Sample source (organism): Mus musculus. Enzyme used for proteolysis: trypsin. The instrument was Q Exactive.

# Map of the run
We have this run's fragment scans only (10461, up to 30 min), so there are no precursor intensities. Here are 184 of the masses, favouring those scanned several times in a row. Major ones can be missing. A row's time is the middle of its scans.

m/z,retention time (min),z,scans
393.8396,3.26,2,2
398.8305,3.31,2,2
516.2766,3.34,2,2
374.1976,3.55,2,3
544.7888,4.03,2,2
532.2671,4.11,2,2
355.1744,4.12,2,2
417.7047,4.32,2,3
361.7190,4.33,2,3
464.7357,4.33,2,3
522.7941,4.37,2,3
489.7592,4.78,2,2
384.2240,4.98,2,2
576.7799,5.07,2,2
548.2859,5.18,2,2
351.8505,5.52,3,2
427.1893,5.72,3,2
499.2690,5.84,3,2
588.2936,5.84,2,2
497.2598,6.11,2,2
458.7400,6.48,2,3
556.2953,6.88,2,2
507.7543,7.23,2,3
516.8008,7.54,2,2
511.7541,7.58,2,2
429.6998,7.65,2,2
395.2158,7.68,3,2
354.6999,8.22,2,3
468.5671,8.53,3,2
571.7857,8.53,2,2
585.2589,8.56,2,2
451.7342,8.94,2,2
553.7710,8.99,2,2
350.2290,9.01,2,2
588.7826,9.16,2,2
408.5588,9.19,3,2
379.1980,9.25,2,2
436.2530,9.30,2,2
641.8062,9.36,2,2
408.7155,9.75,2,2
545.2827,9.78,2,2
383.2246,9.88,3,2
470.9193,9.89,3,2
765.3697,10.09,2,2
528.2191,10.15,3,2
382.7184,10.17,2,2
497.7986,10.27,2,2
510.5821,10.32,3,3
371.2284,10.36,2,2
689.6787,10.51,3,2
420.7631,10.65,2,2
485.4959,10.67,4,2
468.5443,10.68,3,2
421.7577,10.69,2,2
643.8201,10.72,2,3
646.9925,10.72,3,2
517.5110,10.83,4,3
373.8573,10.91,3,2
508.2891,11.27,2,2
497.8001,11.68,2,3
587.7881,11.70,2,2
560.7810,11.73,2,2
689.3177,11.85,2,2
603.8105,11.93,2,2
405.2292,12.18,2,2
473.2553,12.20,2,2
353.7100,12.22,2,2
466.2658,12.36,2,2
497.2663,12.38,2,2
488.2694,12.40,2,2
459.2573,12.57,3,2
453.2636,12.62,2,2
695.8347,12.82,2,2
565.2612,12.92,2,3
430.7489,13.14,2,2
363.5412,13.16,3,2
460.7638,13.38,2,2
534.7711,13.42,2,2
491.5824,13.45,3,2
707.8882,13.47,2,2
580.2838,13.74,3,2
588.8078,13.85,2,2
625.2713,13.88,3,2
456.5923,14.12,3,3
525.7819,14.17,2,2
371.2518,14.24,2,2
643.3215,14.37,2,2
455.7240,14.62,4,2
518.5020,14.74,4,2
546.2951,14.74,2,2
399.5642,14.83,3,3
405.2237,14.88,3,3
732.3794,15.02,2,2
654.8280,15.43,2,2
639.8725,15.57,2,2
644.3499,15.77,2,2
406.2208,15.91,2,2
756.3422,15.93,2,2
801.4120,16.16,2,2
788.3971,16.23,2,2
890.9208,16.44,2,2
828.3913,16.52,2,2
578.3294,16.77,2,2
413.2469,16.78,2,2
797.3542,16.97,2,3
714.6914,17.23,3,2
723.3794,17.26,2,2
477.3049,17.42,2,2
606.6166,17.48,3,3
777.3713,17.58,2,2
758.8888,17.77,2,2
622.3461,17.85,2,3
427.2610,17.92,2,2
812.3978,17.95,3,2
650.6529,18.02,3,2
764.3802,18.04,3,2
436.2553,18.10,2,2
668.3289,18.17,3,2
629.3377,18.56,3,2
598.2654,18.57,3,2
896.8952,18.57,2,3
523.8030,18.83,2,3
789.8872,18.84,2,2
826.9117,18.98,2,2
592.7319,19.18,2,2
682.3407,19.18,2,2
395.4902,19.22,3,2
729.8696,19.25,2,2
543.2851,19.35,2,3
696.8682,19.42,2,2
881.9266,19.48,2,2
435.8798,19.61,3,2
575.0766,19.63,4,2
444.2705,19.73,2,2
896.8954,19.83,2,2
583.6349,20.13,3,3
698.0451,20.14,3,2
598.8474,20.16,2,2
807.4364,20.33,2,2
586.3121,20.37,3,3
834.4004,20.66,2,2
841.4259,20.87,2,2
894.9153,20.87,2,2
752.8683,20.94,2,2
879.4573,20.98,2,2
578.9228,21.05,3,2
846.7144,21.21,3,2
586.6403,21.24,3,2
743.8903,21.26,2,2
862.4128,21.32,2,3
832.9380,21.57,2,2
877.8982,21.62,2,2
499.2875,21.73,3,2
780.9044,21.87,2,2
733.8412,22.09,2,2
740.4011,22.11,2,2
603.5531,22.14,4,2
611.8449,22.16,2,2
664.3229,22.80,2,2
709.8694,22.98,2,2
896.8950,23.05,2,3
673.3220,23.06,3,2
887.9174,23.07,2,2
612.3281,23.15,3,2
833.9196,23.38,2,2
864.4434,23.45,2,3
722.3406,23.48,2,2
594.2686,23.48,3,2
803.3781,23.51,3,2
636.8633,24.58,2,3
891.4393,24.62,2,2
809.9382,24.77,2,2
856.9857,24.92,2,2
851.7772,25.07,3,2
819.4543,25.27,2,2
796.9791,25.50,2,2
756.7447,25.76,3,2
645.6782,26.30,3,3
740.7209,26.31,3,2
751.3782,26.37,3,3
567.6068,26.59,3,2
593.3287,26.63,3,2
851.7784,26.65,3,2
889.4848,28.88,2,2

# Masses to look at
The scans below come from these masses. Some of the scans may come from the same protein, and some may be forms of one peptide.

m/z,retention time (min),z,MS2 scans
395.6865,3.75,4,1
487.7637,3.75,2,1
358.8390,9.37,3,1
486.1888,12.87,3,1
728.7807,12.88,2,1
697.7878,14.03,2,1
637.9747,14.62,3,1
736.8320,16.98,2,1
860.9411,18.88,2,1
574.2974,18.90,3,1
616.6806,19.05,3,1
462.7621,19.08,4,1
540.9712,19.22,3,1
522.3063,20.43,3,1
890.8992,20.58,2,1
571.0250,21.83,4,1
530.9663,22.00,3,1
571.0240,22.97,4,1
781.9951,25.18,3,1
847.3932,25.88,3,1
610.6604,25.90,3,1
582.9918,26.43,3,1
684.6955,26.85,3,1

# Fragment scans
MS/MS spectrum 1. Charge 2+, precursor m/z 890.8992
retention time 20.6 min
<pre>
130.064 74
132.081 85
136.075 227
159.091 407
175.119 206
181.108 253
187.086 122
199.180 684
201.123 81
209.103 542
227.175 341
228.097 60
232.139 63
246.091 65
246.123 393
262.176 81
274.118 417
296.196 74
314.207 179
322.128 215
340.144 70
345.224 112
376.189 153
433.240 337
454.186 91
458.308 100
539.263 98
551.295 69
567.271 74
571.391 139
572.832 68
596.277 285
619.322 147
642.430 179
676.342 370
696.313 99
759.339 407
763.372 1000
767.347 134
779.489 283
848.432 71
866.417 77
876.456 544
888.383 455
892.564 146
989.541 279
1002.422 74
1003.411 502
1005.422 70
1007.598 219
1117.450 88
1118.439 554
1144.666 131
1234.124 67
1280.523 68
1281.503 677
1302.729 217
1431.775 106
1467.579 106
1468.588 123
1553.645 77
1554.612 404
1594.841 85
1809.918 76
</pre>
Identified fragments: no ion series assigned
Peptide: no confident match

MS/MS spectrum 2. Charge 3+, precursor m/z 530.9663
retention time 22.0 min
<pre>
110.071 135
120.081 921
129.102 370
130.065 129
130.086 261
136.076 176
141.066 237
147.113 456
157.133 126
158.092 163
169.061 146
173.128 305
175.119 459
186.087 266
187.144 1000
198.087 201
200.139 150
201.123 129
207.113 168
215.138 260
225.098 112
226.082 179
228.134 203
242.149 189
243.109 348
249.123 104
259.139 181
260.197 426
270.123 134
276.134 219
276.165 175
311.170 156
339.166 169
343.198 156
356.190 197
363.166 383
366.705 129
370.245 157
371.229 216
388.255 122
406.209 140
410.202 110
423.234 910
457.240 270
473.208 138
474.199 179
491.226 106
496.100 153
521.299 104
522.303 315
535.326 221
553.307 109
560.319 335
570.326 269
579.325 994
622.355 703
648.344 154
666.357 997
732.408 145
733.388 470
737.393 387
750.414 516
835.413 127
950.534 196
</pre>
Identified fragments: a2 (187.144), imm F (120.081), y5 (622.355), y6 (750.414), y6-NH3 (733.388), y1 (147.113), y2 (260.197), internal QSF (363.166), y1-H2O (129.102), b4 (457.240), b5 (570.326), y1-NH3 (130.086), b2 (215.138), y4 (535.326), y3-NH3 (371.229), internal IQN (356.190), y8 (950.534), y3-H2O (370.245), b3 (343.198), y6-H2O (732.408), y6-H2O²⁺ (366.705), y3 (388.255), internal QSFQ (491.226)
Peptide: TIQNLASIQSFQIK
Confidence: secure
From: Glycine N-acyltransferase (Glyat, Q91XE0)

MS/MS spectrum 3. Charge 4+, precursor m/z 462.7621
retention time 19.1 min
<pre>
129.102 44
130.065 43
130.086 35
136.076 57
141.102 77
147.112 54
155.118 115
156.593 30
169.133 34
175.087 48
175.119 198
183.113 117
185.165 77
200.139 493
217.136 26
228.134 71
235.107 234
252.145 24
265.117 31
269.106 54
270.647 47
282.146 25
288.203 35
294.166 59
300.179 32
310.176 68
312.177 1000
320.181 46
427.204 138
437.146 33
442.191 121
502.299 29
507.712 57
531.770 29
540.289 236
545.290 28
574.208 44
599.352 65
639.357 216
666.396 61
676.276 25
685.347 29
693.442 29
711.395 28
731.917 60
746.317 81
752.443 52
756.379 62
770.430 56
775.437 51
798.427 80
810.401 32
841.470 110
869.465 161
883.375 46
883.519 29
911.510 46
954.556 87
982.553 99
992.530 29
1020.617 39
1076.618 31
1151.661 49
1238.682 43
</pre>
Identified fragments: y2 (312.177), a2 (200.139), y4 (540.289), y5 (639.357), y1 (175.119), b8 (869.465), y3 (427.204), a8 (841.470), b2 (228.134), y12²⁺ (666.396), y13²⁺ (731.917), y2-H2O (294.166), y6 (752.443), y14²⁺ (775.437), y4²⁺ (270.647), y5²⁺ (320.181), y10 (1076.618), y2²⁺ (156.593), b3-NH3 (282.146)
Peptide: NIASMVRPGGLLVIDHR
Confidence: secure
From: Glycine N-methyltransferase (Gnmt, Q9QXF8)

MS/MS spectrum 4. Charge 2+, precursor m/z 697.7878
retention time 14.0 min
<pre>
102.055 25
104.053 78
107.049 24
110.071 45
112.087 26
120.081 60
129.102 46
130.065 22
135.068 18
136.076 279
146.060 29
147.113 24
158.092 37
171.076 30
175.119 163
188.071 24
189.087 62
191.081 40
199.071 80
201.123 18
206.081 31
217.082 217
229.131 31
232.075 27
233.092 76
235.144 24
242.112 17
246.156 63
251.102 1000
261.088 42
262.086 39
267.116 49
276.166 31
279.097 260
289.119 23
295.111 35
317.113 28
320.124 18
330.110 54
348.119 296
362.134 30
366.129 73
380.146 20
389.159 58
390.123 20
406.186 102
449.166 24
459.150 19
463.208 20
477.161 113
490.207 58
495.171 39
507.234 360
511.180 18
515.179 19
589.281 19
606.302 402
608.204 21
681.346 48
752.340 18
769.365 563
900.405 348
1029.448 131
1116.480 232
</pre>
Identified fragments: a2 (251.102), y6 (769.365), y5 (606.302), y4 (507.234), y7 (900.405), b3-H2O (348.119), imm Y (136.076), b2 (279.097), y9 (1116.480), internal SE (217.082), y1 (175.119), y8 (1029.448), b4-H2O (477.161), y3 (406.186), internal SE-H2O (199.071), imm M (104.053), b3 (366.129), y2 (246.156), internal SE-CO (189.087), y3-NH3 (389.159), y4-NH3 (490.207), internal MY-CO (267.116), b2-H2O (261.088), internal TC[+57.0215] (262.086), b4 (495.171), y1-NH3 (158.092), internal MY (295.111), y2-NH3 (229.131), internal YSE-H2O (362.134), internal C[+57.0215]A (232.075), imm R-NH3 (112.087), imm E (102.055), b5-H2O (608.204), internal YSE (380.146), y5-NH3 (589.281), internal VT (201.123), y6-NH3 (752.340)
Peptide: DYSEMYVTC[+57.0215]AR
Confidence: secure
From: Regucalcin (Rgn, Q64374)

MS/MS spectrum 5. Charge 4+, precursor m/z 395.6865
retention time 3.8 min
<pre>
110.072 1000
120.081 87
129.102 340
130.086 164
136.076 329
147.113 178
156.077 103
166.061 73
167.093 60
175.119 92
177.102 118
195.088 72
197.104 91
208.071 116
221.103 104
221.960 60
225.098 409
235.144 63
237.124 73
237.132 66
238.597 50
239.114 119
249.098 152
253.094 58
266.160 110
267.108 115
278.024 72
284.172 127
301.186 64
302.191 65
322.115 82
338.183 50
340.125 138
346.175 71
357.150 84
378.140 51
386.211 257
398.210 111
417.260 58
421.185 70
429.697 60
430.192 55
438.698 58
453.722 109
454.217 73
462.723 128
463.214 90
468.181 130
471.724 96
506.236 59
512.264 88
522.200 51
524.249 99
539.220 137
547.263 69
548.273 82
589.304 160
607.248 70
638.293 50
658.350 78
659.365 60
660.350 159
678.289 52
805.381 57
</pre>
Identified fragments: imm H (110.072), b2 (225.098), y1-H2O (129.102), imm Y (136.076), y1 (147.113), y1-NH3 (130.086), internal EH-H2O (249.098), b3 (340.125), b5 (539.220), b4 (468.181), y7-H2O²⁺ (462.723), y2 (284.172), internal HT (239.114), internal EH (267.108), y2-H2O (266.160), internal HT-H2O (221.103), y4-NH3 (524.249), y7²⁺ (471.724), a2 (197.104), y7-NH3²⁺ (463.214), b3-H2O (322.115), internal VH (237.132), b8-H2O²⁺ (429.697), internal HD (253.094), b8²⁺ (438.698), y6 (805.381), b8-NH3²⁺ (430.192), b5-NH3 (522.200), b6 (638.293), internal VHT (338.183)
Peptide: SHDQAVHTYQEHK
Confidence: secure
From: Leukotriene A-4 hydrolase (Lta4h, P24527)

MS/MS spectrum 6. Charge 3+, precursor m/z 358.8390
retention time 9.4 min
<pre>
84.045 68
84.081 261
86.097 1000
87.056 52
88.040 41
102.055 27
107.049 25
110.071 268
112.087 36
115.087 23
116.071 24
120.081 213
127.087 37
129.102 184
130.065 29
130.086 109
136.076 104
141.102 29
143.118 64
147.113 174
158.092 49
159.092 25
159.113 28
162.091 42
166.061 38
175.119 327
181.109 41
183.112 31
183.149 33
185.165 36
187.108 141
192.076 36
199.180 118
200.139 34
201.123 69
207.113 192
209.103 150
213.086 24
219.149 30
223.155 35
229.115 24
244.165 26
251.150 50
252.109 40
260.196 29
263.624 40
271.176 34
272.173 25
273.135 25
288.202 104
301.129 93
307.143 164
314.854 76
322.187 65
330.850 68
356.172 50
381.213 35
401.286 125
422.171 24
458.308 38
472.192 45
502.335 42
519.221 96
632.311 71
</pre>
Identified fragments: imm L/I (86.097), imm H (110.071), imm K-NH3 (84.081), imm F (120.081), a2 (207.113), y1-H2O (129.102), y1 (147.113), y2 (307.143), internal AH (209.103), y1-NH3 (130.086), y4 (519.221), y5 (632.311), internal AHL (322.187), internal HL (251.150), internal FAH (356.172), imm D (88.040), internal AH-CO (181.109), internal HL-CO (223.155), internal PD (213.086), y3 (422.171)
Peptide: SFAHLPDC[+57.0215]K
Confidence: probable
From: Glycine N-methyltransferase (Gnmt, Q9QXF8)

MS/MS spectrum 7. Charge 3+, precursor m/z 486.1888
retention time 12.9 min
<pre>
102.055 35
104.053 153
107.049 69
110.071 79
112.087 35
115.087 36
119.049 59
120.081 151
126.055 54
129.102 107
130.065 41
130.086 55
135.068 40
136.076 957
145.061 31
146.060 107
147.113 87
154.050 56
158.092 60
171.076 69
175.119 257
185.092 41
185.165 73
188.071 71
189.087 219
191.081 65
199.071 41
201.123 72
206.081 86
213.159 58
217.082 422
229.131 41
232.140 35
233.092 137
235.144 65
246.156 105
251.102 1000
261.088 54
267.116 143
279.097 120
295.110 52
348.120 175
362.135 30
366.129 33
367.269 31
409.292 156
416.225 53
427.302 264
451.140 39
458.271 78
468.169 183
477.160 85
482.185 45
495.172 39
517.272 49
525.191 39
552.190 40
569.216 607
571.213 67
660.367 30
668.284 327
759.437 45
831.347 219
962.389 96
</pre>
Against scan 4, this peptide measures about 61.98 Da heavier. The peaks in common include that scan's b2, b3, b4, y1 and y2. Moved by the same mass: that scan's y3 to 468.169, y4 to 569.216, y5 to 668.284, y6 to 831.347, y7 to 962.389.
Identified fragments: a2 (251.102), imm Y (136.076), y4 (569.216), internal SE (217.082), y5 (668.284), y1 (175.119), y6 (831.347), internal SE-CO (189.087), y3 (468.169), b3-H2O (348.120), imm M (104.053), internal MY-CO (267.116), b2 (279.097), y2 (246.156), y7 (962.389), b4-H2O (477.160), internal VT (201.123), y1-NH3 (158.092), b2-H2O (261.088), internal MY (295.110), y2-NH3 (229.131), internal SE-H2O (199.071), y4-NH3 (552.190), y3-NH3 (451.140), b4 (495.172), imm E (102.055), imm R-NH3 (112.087), b3 (366.129)
Peptide: DYSEMYVTC[+119.0041]AR
Confidence: probable
From: Regucalcin (Rgn, Q64374)

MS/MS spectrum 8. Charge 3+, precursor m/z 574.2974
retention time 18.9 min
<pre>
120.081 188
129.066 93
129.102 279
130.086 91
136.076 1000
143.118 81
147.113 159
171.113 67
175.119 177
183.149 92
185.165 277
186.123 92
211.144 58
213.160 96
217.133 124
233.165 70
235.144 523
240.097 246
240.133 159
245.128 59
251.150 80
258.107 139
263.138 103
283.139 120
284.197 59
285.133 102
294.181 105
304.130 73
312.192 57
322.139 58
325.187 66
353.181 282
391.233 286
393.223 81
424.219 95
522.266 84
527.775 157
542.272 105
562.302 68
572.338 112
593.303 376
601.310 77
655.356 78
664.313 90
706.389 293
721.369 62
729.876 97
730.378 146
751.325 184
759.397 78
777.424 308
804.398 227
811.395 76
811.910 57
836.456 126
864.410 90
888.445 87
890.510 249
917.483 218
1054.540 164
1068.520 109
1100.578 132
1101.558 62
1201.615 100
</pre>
Identified fragments: imm Y (136.076), a2 (235.144), y3 (391.233), y1-H2O (129.102), b7 (804.398), b8 (917.483), imm F (120.081), y9 (1054.540), y1 (147.113), y9²⁺ (527.775), y13²⁺ iso1 (730.378), y2 (294.181), b2 (263.138), y10 (1201.615), y13²⁺ (729.876), y1-NH3 (130.086), y10²⁺ (601.310), internal YGT-H2O (304.130), y5 (562.302), y13-NH3²⁺ (721.369), b2-H2O (245.128), internal YGT (322.139)
Peptide: VYGTVFHINQGNPFK
Confidence: secure
From: Glycine N-acyltransferase-like protein Keg1 (Keg1, Q9DCY0)

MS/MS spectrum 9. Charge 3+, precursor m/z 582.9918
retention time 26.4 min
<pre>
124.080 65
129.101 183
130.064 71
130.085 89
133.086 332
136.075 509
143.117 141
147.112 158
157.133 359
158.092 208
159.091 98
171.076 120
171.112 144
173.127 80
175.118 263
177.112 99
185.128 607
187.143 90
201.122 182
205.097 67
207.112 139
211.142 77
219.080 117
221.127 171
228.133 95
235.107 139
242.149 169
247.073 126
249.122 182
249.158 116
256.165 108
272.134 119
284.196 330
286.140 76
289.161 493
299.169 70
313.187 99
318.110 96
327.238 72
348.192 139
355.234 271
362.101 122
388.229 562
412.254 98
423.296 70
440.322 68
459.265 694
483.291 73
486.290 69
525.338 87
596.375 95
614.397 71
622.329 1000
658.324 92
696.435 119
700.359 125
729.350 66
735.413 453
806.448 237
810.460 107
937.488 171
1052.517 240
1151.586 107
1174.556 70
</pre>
Identified fragments: y6 (622.329), y5 (459.265), b2 (185.128), y4 (388.229), imm Y (136.075), y3 (289.161), y7 (735.413), a2 (157.133), b3 (284.196), b4 (355.234), y1 (175.118), y10 (1052.517), y8 (806.448), y1-NH3 (158.092), y9 (937.488), internal ALG (242.149), internal VA (171.112), internal VA-CO (143.117), internal YA (235.107), internal YA-CO (207.112), internal ALY (348.192), internal DM (247.073), y3-NH3 (272.134), internal DM-CO (219.080), y11 (1151.586), internal ALGA (313.187), internal DMA (318.110), internal GAV (228.133), b7 (596.375), b6 (525.338), internal AVD (286.140), a4 (327.238)
Peptide: ALVALGAVDMALYAVGGR
Confidence: secure
From: Complement C4-B (C4b, P01029)

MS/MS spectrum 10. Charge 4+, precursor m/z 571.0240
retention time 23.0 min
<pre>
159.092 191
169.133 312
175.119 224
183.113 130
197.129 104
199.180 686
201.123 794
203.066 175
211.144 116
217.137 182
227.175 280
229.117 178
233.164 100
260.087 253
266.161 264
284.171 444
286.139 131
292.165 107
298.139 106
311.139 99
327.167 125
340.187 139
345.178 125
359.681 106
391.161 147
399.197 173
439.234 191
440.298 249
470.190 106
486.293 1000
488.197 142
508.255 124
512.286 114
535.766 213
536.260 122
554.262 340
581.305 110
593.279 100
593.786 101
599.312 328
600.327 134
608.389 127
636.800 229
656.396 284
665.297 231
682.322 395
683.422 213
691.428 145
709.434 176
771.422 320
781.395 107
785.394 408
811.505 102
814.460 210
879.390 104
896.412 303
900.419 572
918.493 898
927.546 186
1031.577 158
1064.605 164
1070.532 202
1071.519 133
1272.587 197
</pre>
Identified fragments: y7 (900.419), y2 (284.171), y6 (785.394), b5 (682.322), b4 (554.262), y5 (599.312), b7 (896.412), y2-H2O (266.161), internal SN[+0.9840]G (260.087), b5-NH3 (665.297), y11²⁺ (636.800), y9²⁺ (535.766), y9 (1070.532), y11 (1272.587), imm W (159.092), b3 (439.234), y3 (399.197), internal FDQ (391.161), internal N[+0.9840]GL (286.139), y4 (512.286), y5-H2O (581.305), b6 (781.395), b2 (292.165), b7-NH3 (879.390), y10²⁺ iso1 (593.786), y10²⁺ (593.279)
Peptide: KYFDQVDISN[+0.9840]GLDWSLDHK
Confidence: secure
From: Regucalcin (Rgn, Q64374)

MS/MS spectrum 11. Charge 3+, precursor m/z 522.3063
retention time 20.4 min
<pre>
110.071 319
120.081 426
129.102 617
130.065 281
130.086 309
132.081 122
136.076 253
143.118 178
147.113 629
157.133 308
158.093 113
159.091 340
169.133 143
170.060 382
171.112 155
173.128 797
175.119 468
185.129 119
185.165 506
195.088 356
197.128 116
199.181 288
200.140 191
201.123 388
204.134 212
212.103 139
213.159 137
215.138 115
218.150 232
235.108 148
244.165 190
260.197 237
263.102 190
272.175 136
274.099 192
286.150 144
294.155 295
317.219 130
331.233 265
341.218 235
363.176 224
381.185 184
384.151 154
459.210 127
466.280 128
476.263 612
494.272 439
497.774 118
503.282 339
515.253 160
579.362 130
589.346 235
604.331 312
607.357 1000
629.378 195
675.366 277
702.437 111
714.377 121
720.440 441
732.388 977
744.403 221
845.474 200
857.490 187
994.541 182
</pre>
Identified fragments: b6 (607.357), y8 (732.388), y1 (147.113), y1-H2O (129.102), b5-H2O (476.263), b7 (720.440), b5 (494.272), y2-NH3 (201.123), b2 (195.088), y5 (503.282), imm H (110.071), y6 (604.331), y1-NH3 (130.086), internal LA-CO (157.133), b3 (294.155), y7 (675.366), y3 (331.233), b6-H2O (589.346), y2 (218.150), b4-H2O (363.176), y9 (845.474), y2-H2O (200.140), b4 (381.185), internal LG-CO (143.118), internal LG (171.112), a6 (579.362), a5 (466.280), y8-H2O (714.377), internal LA (185.129)
Peptide: GHVSIILLGATGDLAK
Confidence: secure
From: GDH/6PGL endoplasmic bifunctional protein (H6pd, Q8CFX1)

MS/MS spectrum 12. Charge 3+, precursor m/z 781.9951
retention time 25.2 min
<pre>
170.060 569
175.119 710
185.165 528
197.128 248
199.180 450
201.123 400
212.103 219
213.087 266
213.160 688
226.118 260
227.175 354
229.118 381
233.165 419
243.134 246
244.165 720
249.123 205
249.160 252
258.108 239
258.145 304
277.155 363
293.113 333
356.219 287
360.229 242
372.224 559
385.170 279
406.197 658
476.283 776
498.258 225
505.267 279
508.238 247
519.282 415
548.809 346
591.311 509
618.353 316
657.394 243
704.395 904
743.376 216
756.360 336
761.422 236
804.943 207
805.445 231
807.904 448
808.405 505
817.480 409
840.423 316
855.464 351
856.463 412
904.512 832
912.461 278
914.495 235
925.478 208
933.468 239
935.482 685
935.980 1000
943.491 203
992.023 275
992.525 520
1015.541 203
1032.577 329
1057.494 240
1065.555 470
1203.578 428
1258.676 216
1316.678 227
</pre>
Identified fragments: no ion series assigned
Peptide: no confident match

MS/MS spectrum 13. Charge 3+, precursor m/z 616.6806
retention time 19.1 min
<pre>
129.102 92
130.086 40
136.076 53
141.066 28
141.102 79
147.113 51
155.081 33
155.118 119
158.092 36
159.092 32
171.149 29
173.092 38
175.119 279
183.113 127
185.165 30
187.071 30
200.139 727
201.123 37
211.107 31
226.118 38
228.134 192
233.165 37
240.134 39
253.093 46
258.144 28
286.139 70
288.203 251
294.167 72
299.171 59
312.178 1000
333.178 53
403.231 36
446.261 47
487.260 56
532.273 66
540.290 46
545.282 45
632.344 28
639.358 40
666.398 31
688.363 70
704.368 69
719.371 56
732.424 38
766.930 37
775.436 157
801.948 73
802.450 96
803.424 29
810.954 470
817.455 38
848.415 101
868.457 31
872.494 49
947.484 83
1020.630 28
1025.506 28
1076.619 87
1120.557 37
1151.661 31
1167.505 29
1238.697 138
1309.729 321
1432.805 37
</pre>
The same neutral mass as scan 3, at another charge and at about the same time. Shared peaks include that scan's b2, y1, y2, y4, y5, y10, y12²⁺ and y14²⁺.
Identified fragments: y2 (312.178), a2 (200.139), y15²⁺ (810.954), y1 (175.119), b2 (228.134), y14²⁺ (775.436), y15-H2O²⁺ iso1 (802.450), y10 (1076.619), y15-H2O²⁺ (801.948), y2-H2O (294.167), b3 (299.171), y4 (540.290), internal DH (253.093), y5 (639.358), y1-NH3 (158.092), internal PG (155.081), y12²⁺ (666.398), b2-NH3 (211.107)
Peptide: NIASMVRPGGLLVIDHR
Confidence: secure
From: Glycine N-methyltransferase (Gnmt, Q9QXF8)

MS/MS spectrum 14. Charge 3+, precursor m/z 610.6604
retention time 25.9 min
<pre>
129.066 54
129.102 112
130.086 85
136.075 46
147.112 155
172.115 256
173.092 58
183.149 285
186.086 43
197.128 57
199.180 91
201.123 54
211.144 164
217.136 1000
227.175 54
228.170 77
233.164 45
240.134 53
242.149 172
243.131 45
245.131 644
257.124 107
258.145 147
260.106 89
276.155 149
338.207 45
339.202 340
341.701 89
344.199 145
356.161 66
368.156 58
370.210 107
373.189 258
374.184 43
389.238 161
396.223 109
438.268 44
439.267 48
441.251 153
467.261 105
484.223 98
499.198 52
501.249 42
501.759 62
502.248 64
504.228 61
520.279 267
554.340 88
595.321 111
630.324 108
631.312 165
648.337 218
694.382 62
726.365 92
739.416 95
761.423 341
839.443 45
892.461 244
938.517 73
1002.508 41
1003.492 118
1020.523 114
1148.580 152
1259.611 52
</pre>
Identified fragments: a2 (217.136), b2 (245.131), y6 (761.423), internal PLQ (339.202), internal PL-CO (183.149), y4 (520.279), internal QML (373.189), y7 (892.461), y5 (648.337), internal LQ (242.149), y5-NH3 (631.312), internal PL (211.144), y3 (389.238), y1 (147.112), b4 (441.251), y10 (1148.580), y2 (276.155), y2-H2O (258.145), b3 (344.199), y8-NH3 (1003.492), y8 (1020.523), y1-H2O (129.102), internal PLQGAQ (595.321), internal PLQG (396.223), y5-H2O (630.324), internal QGA (257.124), internal LQGA (370.210), internal PLQGA (467.261), b7 (739.416), internal QM (260.106), b5 (554.340), y1-NH3 (130.086), b9 (938.517), y8-NH3²⁺ (502.248), y8-H2O²⁺ (501.759), internal MLQM (504.228), internal VP (197.128), internal GA (129.066), y11-NH3 (1259.611), internal LE (243.131), internal VPLQ (438.268), internal QG (186.086), internal QMLQ (501.249), y8-H2O (1002.508)
Peptide: MIVPLQGAQMLQMLEK
Confidence: secure
From: Glycine N-acyltransferase (Glyat, Q91XE0)

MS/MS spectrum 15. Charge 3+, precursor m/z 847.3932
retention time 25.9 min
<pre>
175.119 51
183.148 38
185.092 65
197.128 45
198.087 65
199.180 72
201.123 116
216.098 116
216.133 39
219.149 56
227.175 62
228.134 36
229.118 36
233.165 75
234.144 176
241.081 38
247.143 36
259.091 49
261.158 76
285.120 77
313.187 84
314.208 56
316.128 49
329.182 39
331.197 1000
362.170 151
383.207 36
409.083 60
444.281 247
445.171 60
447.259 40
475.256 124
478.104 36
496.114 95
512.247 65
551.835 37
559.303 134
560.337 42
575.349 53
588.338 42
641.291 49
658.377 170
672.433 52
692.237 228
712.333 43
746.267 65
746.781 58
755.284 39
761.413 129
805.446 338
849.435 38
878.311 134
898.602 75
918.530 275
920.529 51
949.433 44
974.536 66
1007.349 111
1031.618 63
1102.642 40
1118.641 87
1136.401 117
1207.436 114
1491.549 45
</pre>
Identified fragments: y3 (331.197), y7 (805.446), y8 (918.530), y4 (444.281), b6 (692.237), y2 (234.144), y6 (658.377), internal FVD (362.170), b7 (878.311), y5 (559.303), internal LFVD (475.256), b9 (1136.401), internal SL (201.123), internal SQ (216.098), b10 (1207.436), b8 (1007.349), b4 (496.114), y10 (1118.641), y3-H2O (313.187), internal LF (261.158), internal LF-CO (233.165), internal LL-CO (199.180), internal SQ-H2O (198.087), internal SP (185.092), internal PVWE (512.247), y9 (1031.618), internal LL (227.175), internal WEE (445.171), b3 (409.083), internal SLL (314.208), internal FV-CO (219.149), internal PVWEE (641.291), internal EE (259.091), internal WE (316.128), internal PV (197.128), b13-H2O (1491.549), internal PVWEEA (712.333), internal QSL (329.182), y2-H2O (216.133), internal EE-H2O (241.081), internal PVW (383.207), internal FV (247.143), b4-H2O (478.104), internal DI (229.118)
Peptide: C[+119.0041]GESPVWEEASQSLLFVDIPSK
Confidence: probable
From: Regucalcin (Rgn, Q64374)

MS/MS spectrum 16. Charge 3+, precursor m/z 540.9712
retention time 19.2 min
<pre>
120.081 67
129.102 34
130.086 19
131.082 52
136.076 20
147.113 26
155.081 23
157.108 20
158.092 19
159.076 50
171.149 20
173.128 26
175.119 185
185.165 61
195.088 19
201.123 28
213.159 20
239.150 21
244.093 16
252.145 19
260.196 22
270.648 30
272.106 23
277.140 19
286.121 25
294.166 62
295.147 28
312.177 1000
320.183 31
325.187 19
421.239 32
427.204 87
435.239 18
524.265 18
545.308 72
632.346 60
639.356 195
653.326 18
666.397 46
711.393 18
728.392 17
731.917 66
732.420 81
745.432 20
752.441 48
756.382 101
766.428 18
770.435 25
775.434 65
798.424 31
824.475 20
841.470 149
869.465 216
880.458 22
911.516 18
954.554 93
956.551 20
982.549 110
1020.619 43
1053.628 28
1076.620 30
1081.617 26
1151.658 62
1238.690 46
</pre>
Compared with scan 3, the neutral mass is about 227.13 Da lighter. The peaks in common include scan 3's y4²⁺, y5, y5²⁺, y6, y10, y12²⁺, y13²⁺ and y14²⁺.
Identified fragments: y2 (312.177), b9 (869.465), y5 (639.356), y1 (175.119), a9 (841.470), b10 (982.549), b8 (756.382), a10 (954.554), y3 (427.204), y13²⁺ iso1 (732.420), y13²⁺ (731.917), y14²⁺ (775.434), y2-H2O (294.166), internal LV-CO (185.165), a2 (131.082), b2 (159.076), y6 (752.441), y12²⁺ (666.397), y5²⁺ (320.183), y4²⁺ (270.648), y10 (1076.620), a11 (1053.628), b11 (1081.617), internal PG (155.081), b3-H2O (272.106), y1-H2O (157.108), internal LV (213.159), y1-NH3 (158.092), internal PGGL (325.187), y14-H2O²⁺ (766.428), b9²⁺ (435.239)
Peptide: ASMVRPGGLLVIDHR
Confidence: secure
From: Glycine N-methyltransferase (Gnmt, Q9QXF8)

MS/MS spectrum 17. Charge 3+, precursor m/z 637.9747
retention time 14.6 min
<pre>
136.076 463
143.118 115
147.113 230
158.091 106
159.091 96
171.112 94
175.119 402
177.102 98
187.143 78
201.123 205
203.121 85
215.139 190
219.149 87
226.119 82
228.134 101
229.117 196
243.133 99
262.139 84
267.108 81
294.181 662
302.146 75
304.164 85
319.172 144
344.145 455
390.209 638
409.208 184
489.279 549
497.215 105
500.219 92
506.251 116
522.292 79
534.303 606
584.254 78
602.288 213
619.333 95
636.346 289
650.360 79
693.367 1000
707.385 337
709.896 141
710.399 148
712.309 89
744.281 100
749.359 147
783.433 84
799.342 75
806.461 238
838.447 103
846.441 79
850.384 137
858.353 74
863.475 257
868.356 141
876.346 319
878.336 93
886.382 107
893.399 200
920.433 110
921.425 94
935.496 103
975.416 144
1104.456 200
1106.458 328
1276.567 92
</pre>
Identified fragments: y7 (693.367), y4 (390.209), y5 (489.279), imm Y (136.076), y1 (175.119), b10 (1106.458), y6 (636.346), y9 (863.475), y8 (806.461), internal VE-CO (201.123), internal VE (229.117), y3 (319.172), b8-H2O (868.356), internal GL-CO (143.118), b8 (886.382), y1-NH3 (158.091), b4 (497.215), internal GLG (228.134), internal GL (171.112), b12 (1276.567), b6 (712.309), internal GFV (304.164), a2 (203.121), internal EH (267.108), y9-NH3 (846.441), b5 (584.254), y3-NH3 (302.146), b7 (799.342)
Peptide: MVEHSQSSYGLGFVASGR
Confidence: secure
From: Acyl-coenzyme A synthetase ACSM5, mitochondrial (Acsm5, Q8BGA8)

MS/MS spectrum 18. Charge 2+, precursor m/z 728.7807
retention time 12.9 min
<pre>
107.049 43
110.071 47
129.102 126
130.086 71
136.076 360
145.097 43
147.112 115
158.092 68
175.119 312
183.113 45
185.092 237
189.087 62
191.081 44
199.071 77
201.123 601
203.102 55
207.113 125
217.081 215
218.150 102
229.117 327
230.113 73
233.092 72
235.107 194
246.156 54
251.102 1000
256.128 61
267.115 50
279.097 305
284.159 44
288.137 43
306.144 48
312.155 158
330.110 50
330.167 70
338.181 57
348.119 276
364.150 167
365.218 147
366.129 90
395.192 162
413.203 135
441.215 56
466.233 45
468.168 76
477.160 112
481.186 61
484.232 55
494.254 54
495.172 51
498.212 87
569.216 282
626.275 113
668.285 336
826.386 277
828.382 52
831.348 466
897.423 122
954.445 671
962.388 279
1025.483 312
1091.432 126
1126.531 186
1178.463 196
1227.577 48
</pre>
The same neutral mass as scan 7, at another charge and at about the same time. The peaks in common include scan 7's b4, y1, y2, y3, y4, y5, y6 and y7.
Identified fragments: a2 (251.102), internal VT (201.123), y6 (831.348), imm Y (136.076), y5 (668.285), y1 (175.119), b2 (279.097), y4 (569.216), y7 (962.388), b3-H2O (348.119), internal SE (217.081), y9 (1178.463), y8 (1091.432), b4-H2O (477.160), b3 (366.129), internal SE-H2O (199.071), y3 (468.168), y1-NH3 (158.092), internal SE-CO (189.087), y2 (246.156), b4 (495.172), internal VT-H2O (183.113)
Peptide: DYSEMYVTC[+119.0041]AR
Confidence: probable
From: Regucalcin (Rgn, Q64374)

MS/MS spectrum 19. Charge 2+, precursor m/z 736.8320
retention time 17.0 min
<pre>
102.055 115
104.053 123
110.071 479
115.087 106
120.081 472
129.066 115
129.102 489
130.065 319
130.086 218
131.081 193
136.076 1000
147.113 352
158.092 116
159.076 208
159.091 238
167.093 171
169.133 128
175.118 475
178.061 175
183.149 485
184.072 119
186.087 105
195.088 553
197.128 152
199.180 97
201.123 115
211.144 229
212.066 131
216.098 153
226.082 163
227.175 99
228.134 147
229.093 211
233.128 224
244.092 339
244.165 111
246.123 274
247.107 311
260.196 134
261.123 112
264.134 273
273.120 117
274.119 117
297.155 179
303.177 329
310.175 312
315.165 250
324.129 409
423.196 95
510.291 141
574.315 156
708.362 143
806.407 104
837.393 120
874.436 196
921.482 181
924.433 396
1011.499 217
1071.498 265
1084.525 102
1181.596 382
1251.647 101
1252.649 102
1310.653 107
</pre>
Identified fragments: y1-H2O (129.102), imm F (120.081), y8 (924.433), y1 (147.113), y9 (1071.498), y1-NH3 (130.086), b2 (159.076), a2 (131.081), y6 (708.362), y2 (260.196), imm M (104.053), y7 (837.393), b3 (273.120), imm E (102.055)
Peptide: SANEFSETESMLK
Confidence: secure
From: Leukotriene A-4 hydrolase (Lta4h, P24527)

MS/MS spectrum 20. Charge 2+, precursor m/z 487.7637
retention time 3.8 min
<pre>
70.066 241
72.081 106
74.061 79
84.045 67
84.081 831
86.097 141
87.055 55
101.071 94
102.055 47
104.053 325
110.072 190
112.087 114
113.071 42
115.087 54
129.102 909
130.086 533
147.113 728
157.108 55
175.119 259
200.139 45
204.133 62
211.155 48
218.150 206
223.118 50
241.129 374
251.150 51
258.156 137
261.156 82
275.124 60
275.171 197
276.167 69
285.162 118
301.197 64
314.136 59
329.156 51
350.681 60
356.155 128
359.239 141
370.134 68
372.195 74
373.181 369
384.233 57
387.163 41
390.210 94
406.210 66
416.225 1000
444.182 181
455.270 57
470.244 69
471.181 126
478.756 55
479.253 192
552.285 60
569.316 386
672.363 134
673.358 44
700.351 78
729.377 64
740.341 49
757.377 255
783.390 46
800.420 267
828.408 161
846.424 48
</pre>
Identified fragments: y1-H2O (129.102), imm K-NH3 (84.081), y1 (147.113), y1-NH3 (130.086), b5 (569.316), imm M (104.053), a8 (800.420), b7 (757.377), y2 (218.150), y3 (275.171), precursor-NH3²⁺ (479.253), b8 (828.408), a6 (672.363), b5²⁺ (285.162), imm R-NH3 (112.087), imm V (72.081), imm Q (101.071), b6 (700.351), imm Q-NH3 (84.045), y4 (406.210), a7 (729.377), b6²⁺ (350.681), b5-NH3 (552.285), b3 (384.233), b4 (455.270), precursor-H2O²⁺ (478.756), imm N (87.055), b7-NH3 (740.341), y2-H2O (200.139)
Peptide: RVQANMGAK
Confidence: secure
From: Methylmalonate-semialdehyde/malonate-semialdehyde dehydrogenase [acylating], mitochondrial (Aldh6a1, Q9EQ20)

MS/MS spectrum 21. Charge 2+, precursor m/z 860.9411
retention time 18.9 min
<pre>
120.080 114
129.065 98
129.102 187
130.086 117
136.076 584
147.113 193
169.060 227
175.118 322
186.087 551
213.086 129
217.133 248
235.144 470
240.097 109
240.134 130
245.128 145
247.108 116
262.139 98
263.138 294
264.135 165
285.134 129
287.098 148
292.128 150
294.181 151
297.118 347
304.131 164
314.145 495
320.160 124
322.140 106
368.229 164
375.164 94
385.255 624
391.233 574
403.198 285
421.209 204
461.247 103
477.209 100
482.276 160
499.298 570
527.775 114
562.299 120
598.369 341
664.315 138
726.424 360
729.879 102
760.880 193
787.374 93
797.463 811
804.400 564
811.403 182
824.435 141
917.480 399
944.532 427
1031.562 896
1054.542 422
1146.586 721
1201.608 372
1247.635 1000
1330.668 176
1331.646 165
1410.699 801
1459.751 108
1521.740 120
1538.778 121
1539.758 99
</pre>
The same neutral mass as scan 8, in a different charge state and at about the same time. Recurring here: scan 8's y1, y2, y3, y5, y9, y9²⁺, y10 and y13²⁺.
Identified fragments: imm Y (136.076), y3 (391.233), b7 (804.400), a2 (235.144), y9 (1054.542), b8 (917.480), y10 (1201.608), b2 (263.138), b4-H2O (403.198), b4 (421.209), y1 (147.113), y1-H2O (129.102), y14²⁺ (811.403), b12 (1330.668), internal YGT-H2O (304.131), y2 (294.181), b2-H2O (245.128), b3 (320.160), y5 (562.299), y1-NH3 (130.086), imm F (120.080), y9²⁺ (527.775), internal YGT (322.140), y13²⁺ (729.879), y7-NH3 (787.374)
Peptide: VYGTVFHINQGNPFK
Confidence: secure
From: Glycine N-acyltransferase-like protein Keg1 (Keg1, Q9DCY0)

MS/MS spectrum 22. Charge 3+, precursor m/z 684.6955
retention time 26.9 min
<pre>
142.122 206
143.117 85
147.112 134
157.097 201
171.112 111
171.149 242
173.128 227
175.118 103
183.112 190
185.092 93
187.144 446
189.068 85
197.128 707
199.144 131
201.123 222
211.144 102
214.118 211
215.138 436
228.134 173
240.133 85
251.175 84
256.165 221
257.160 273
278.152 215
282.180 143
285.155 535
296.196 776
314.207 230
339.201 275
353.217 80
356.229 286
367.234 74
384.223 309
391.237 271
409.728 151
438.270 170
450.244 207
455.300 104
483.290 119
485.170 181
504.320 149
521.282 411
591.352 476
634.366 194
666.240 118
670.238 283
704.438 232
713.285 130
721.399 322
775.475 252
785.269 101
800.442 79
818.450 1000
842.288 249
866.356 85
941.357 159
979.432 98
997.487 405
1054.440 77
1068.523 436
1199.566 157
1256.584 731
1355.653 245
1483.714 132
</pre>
Identified fragments: b3-H2O (296.196), y11 (1256.584), b2-H2O (197.128), internal GVGA (285.155), y5 (591.352), a2 (187.144), b2 (215.138), y9 (1068.523), y8 (997.487), y3 (391.237), y7 (775.475), y12 (1355.653), internal VV-CO (171.149), y6 (704.438), b3 (314.207), internal TV-CO (173.128), internal TV (201.123), internal VVG (256.165), y2 (278.152), internal GVG (214.118), internal VG (157.097), internal TV-H2O (183.112), internal VGA (228.134), y10 (1199.566), y4 (504.320), y1 (147.112), y14 (1483.714), internal VV (199.144), internal AV (171.112), internal AV-CO (143.117), internal GM (189.068)
Peptide: ITVVGVGAVGMAC[+119.0041]AISILMK
Confidence: probable
From: L-lactate dehydrogenase A chain (Ldha, P06151)

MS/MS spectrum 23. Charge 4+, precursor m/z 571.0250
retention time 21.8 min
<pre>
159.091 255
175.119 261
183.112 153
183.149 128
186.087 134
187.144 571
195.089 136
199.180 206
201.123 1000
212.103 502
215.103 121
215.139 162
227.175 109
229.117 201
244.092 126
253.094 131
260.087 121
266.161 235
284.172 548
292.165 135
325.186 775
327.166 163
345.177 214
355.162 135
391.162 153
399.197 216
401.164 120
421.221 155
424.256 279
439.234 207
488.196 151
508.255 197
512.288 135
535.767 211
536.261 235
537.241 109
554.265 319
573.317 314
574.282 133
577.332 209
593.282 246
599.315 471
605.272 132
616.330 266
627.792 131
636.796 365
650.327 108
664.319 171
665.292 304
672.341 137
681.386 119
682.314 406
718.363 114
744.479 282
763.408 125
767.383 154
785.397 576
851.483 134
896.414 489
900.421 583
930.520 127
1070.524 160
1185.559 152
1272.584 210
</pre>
The same precursor as scan 10. Shared peaks include scan 10's y5, y6, y7, y9, y9²⁺, y10²⁺, y11 and y11²⁺.
Identified fragments: internal IS (201.123), y7 (900.421), y6 (785.397), y2 (284.172), b7 (896.414), y5 (599.315), b5 (682.314), y11²⁺ (636.796), b4 (554.265), b5-NH3 (665.292), imm W (159.091), y10²⁺ (593.282), y2-H2O (266.161), y3 (399.197), y9²⁺ (535.767), y11 (1272.584), b3 (439.234), internal DI (229.117), y9 (1070.524), b3-H2O (421.221), y6-H2O (767.383), internal FDQ (391.162), internal IS-H2O (183.112), y10 (1185.559), b2 (292.165), y4 (512.288), internal DH (253.094), y11-H2O²⁺ (627.792), internal DQ (244.092), internal SN[+0.9840]G (260.087), internal VD (215.103), internal N[+0.9840]GLD (401.164)
Peptide: KYFDQVDISN[+0.9840]GLDWSLDHK
Confidence: secure
From: Regucalcin (Rgn, Q64374)

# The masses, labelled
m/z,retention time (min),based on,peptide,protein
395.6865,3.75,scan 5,SHDQAVHTYQEHK,Lta4h
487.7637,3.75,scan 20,RVQANMGAK,Aldh6a1
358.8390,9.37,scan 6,SFAHLPDC[+57.0215]K,Gnmt
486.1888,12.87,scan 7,DYSEMYVTC[+119.0041]AR,Rgn
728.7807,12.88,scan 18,DYSEMYVTC[+119.0041]AR,Rgn
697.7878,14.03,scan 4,DYSEMYVTC[+57.0215]AR,Rgn
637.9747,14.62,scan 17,MVEHSQSSYGLGFVASGR,Acsm5
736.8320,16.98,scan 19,SANEFSETESMLK,Lta4h
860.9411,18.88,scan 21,VYGTVFHINQGNPFK,Keg1
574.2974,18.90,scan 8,VYGTVFHINQGNPFK,Keg1
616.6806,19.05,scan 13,NIASMVRPGGLLVIDHR,Gnmt
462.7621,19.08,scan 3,NIASMVRPGGLLVIDHR,Gnmt
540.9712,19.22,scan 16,ASMVRPGGLLVIDHR,Gnmt
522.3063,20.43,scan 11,GHVSIILLGATGDLAK,H6pd
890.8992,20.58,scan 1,unknown,-
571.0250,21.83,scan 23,KYFDQVDISN[+0.9840]GLDWSLDHK,Rgn
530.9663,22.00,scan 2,TIQNLASIQSFQIK,Glyat
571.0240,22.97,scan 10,KYFDQVDISN[+0.9840]GLDWSLDHK,Rgn
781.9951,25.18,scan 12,unknown,-
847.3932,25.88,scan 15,C[+119.0041]GESPVWEEASQSLLFVDIPSK,Rgn
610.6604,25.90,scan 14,MIVPLQGAQMLQMLEK,Glyat
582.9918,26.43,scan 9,ALVALGAVDMALYAVGGR,C4b
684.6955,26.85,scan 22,ITVVGVGAVGMAC[+119.0041]AISILMK,Ldha

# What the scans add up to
- Scans 2 and 14: 2 peptides of Glycine N-acyltransferase (Glyat, Q91XE0). These scans cover residues 1-16 and 114-127 of its 296 residues.
- Scans 3, 6, 13 and 16: 3 peptides of Glycine N-methyltransferase (Gnmt, Q9QXF8). These scans cover residues 140-148 and 160-176 of its 293 residues.
- Scans 4, 7, 10, 15, 18 and 23: 3 peptides of Regucalcin (Rgn, Q64374). These scans cover residues 16-37, 145-163 and 254-264 of its 299 residues.
- Scans 5 and 19: 2 peptides of Leukotriene A-4 hydrolase (Lta4h, P24527). These scans cover residues 231-243 and 581-593 of its 611 residues.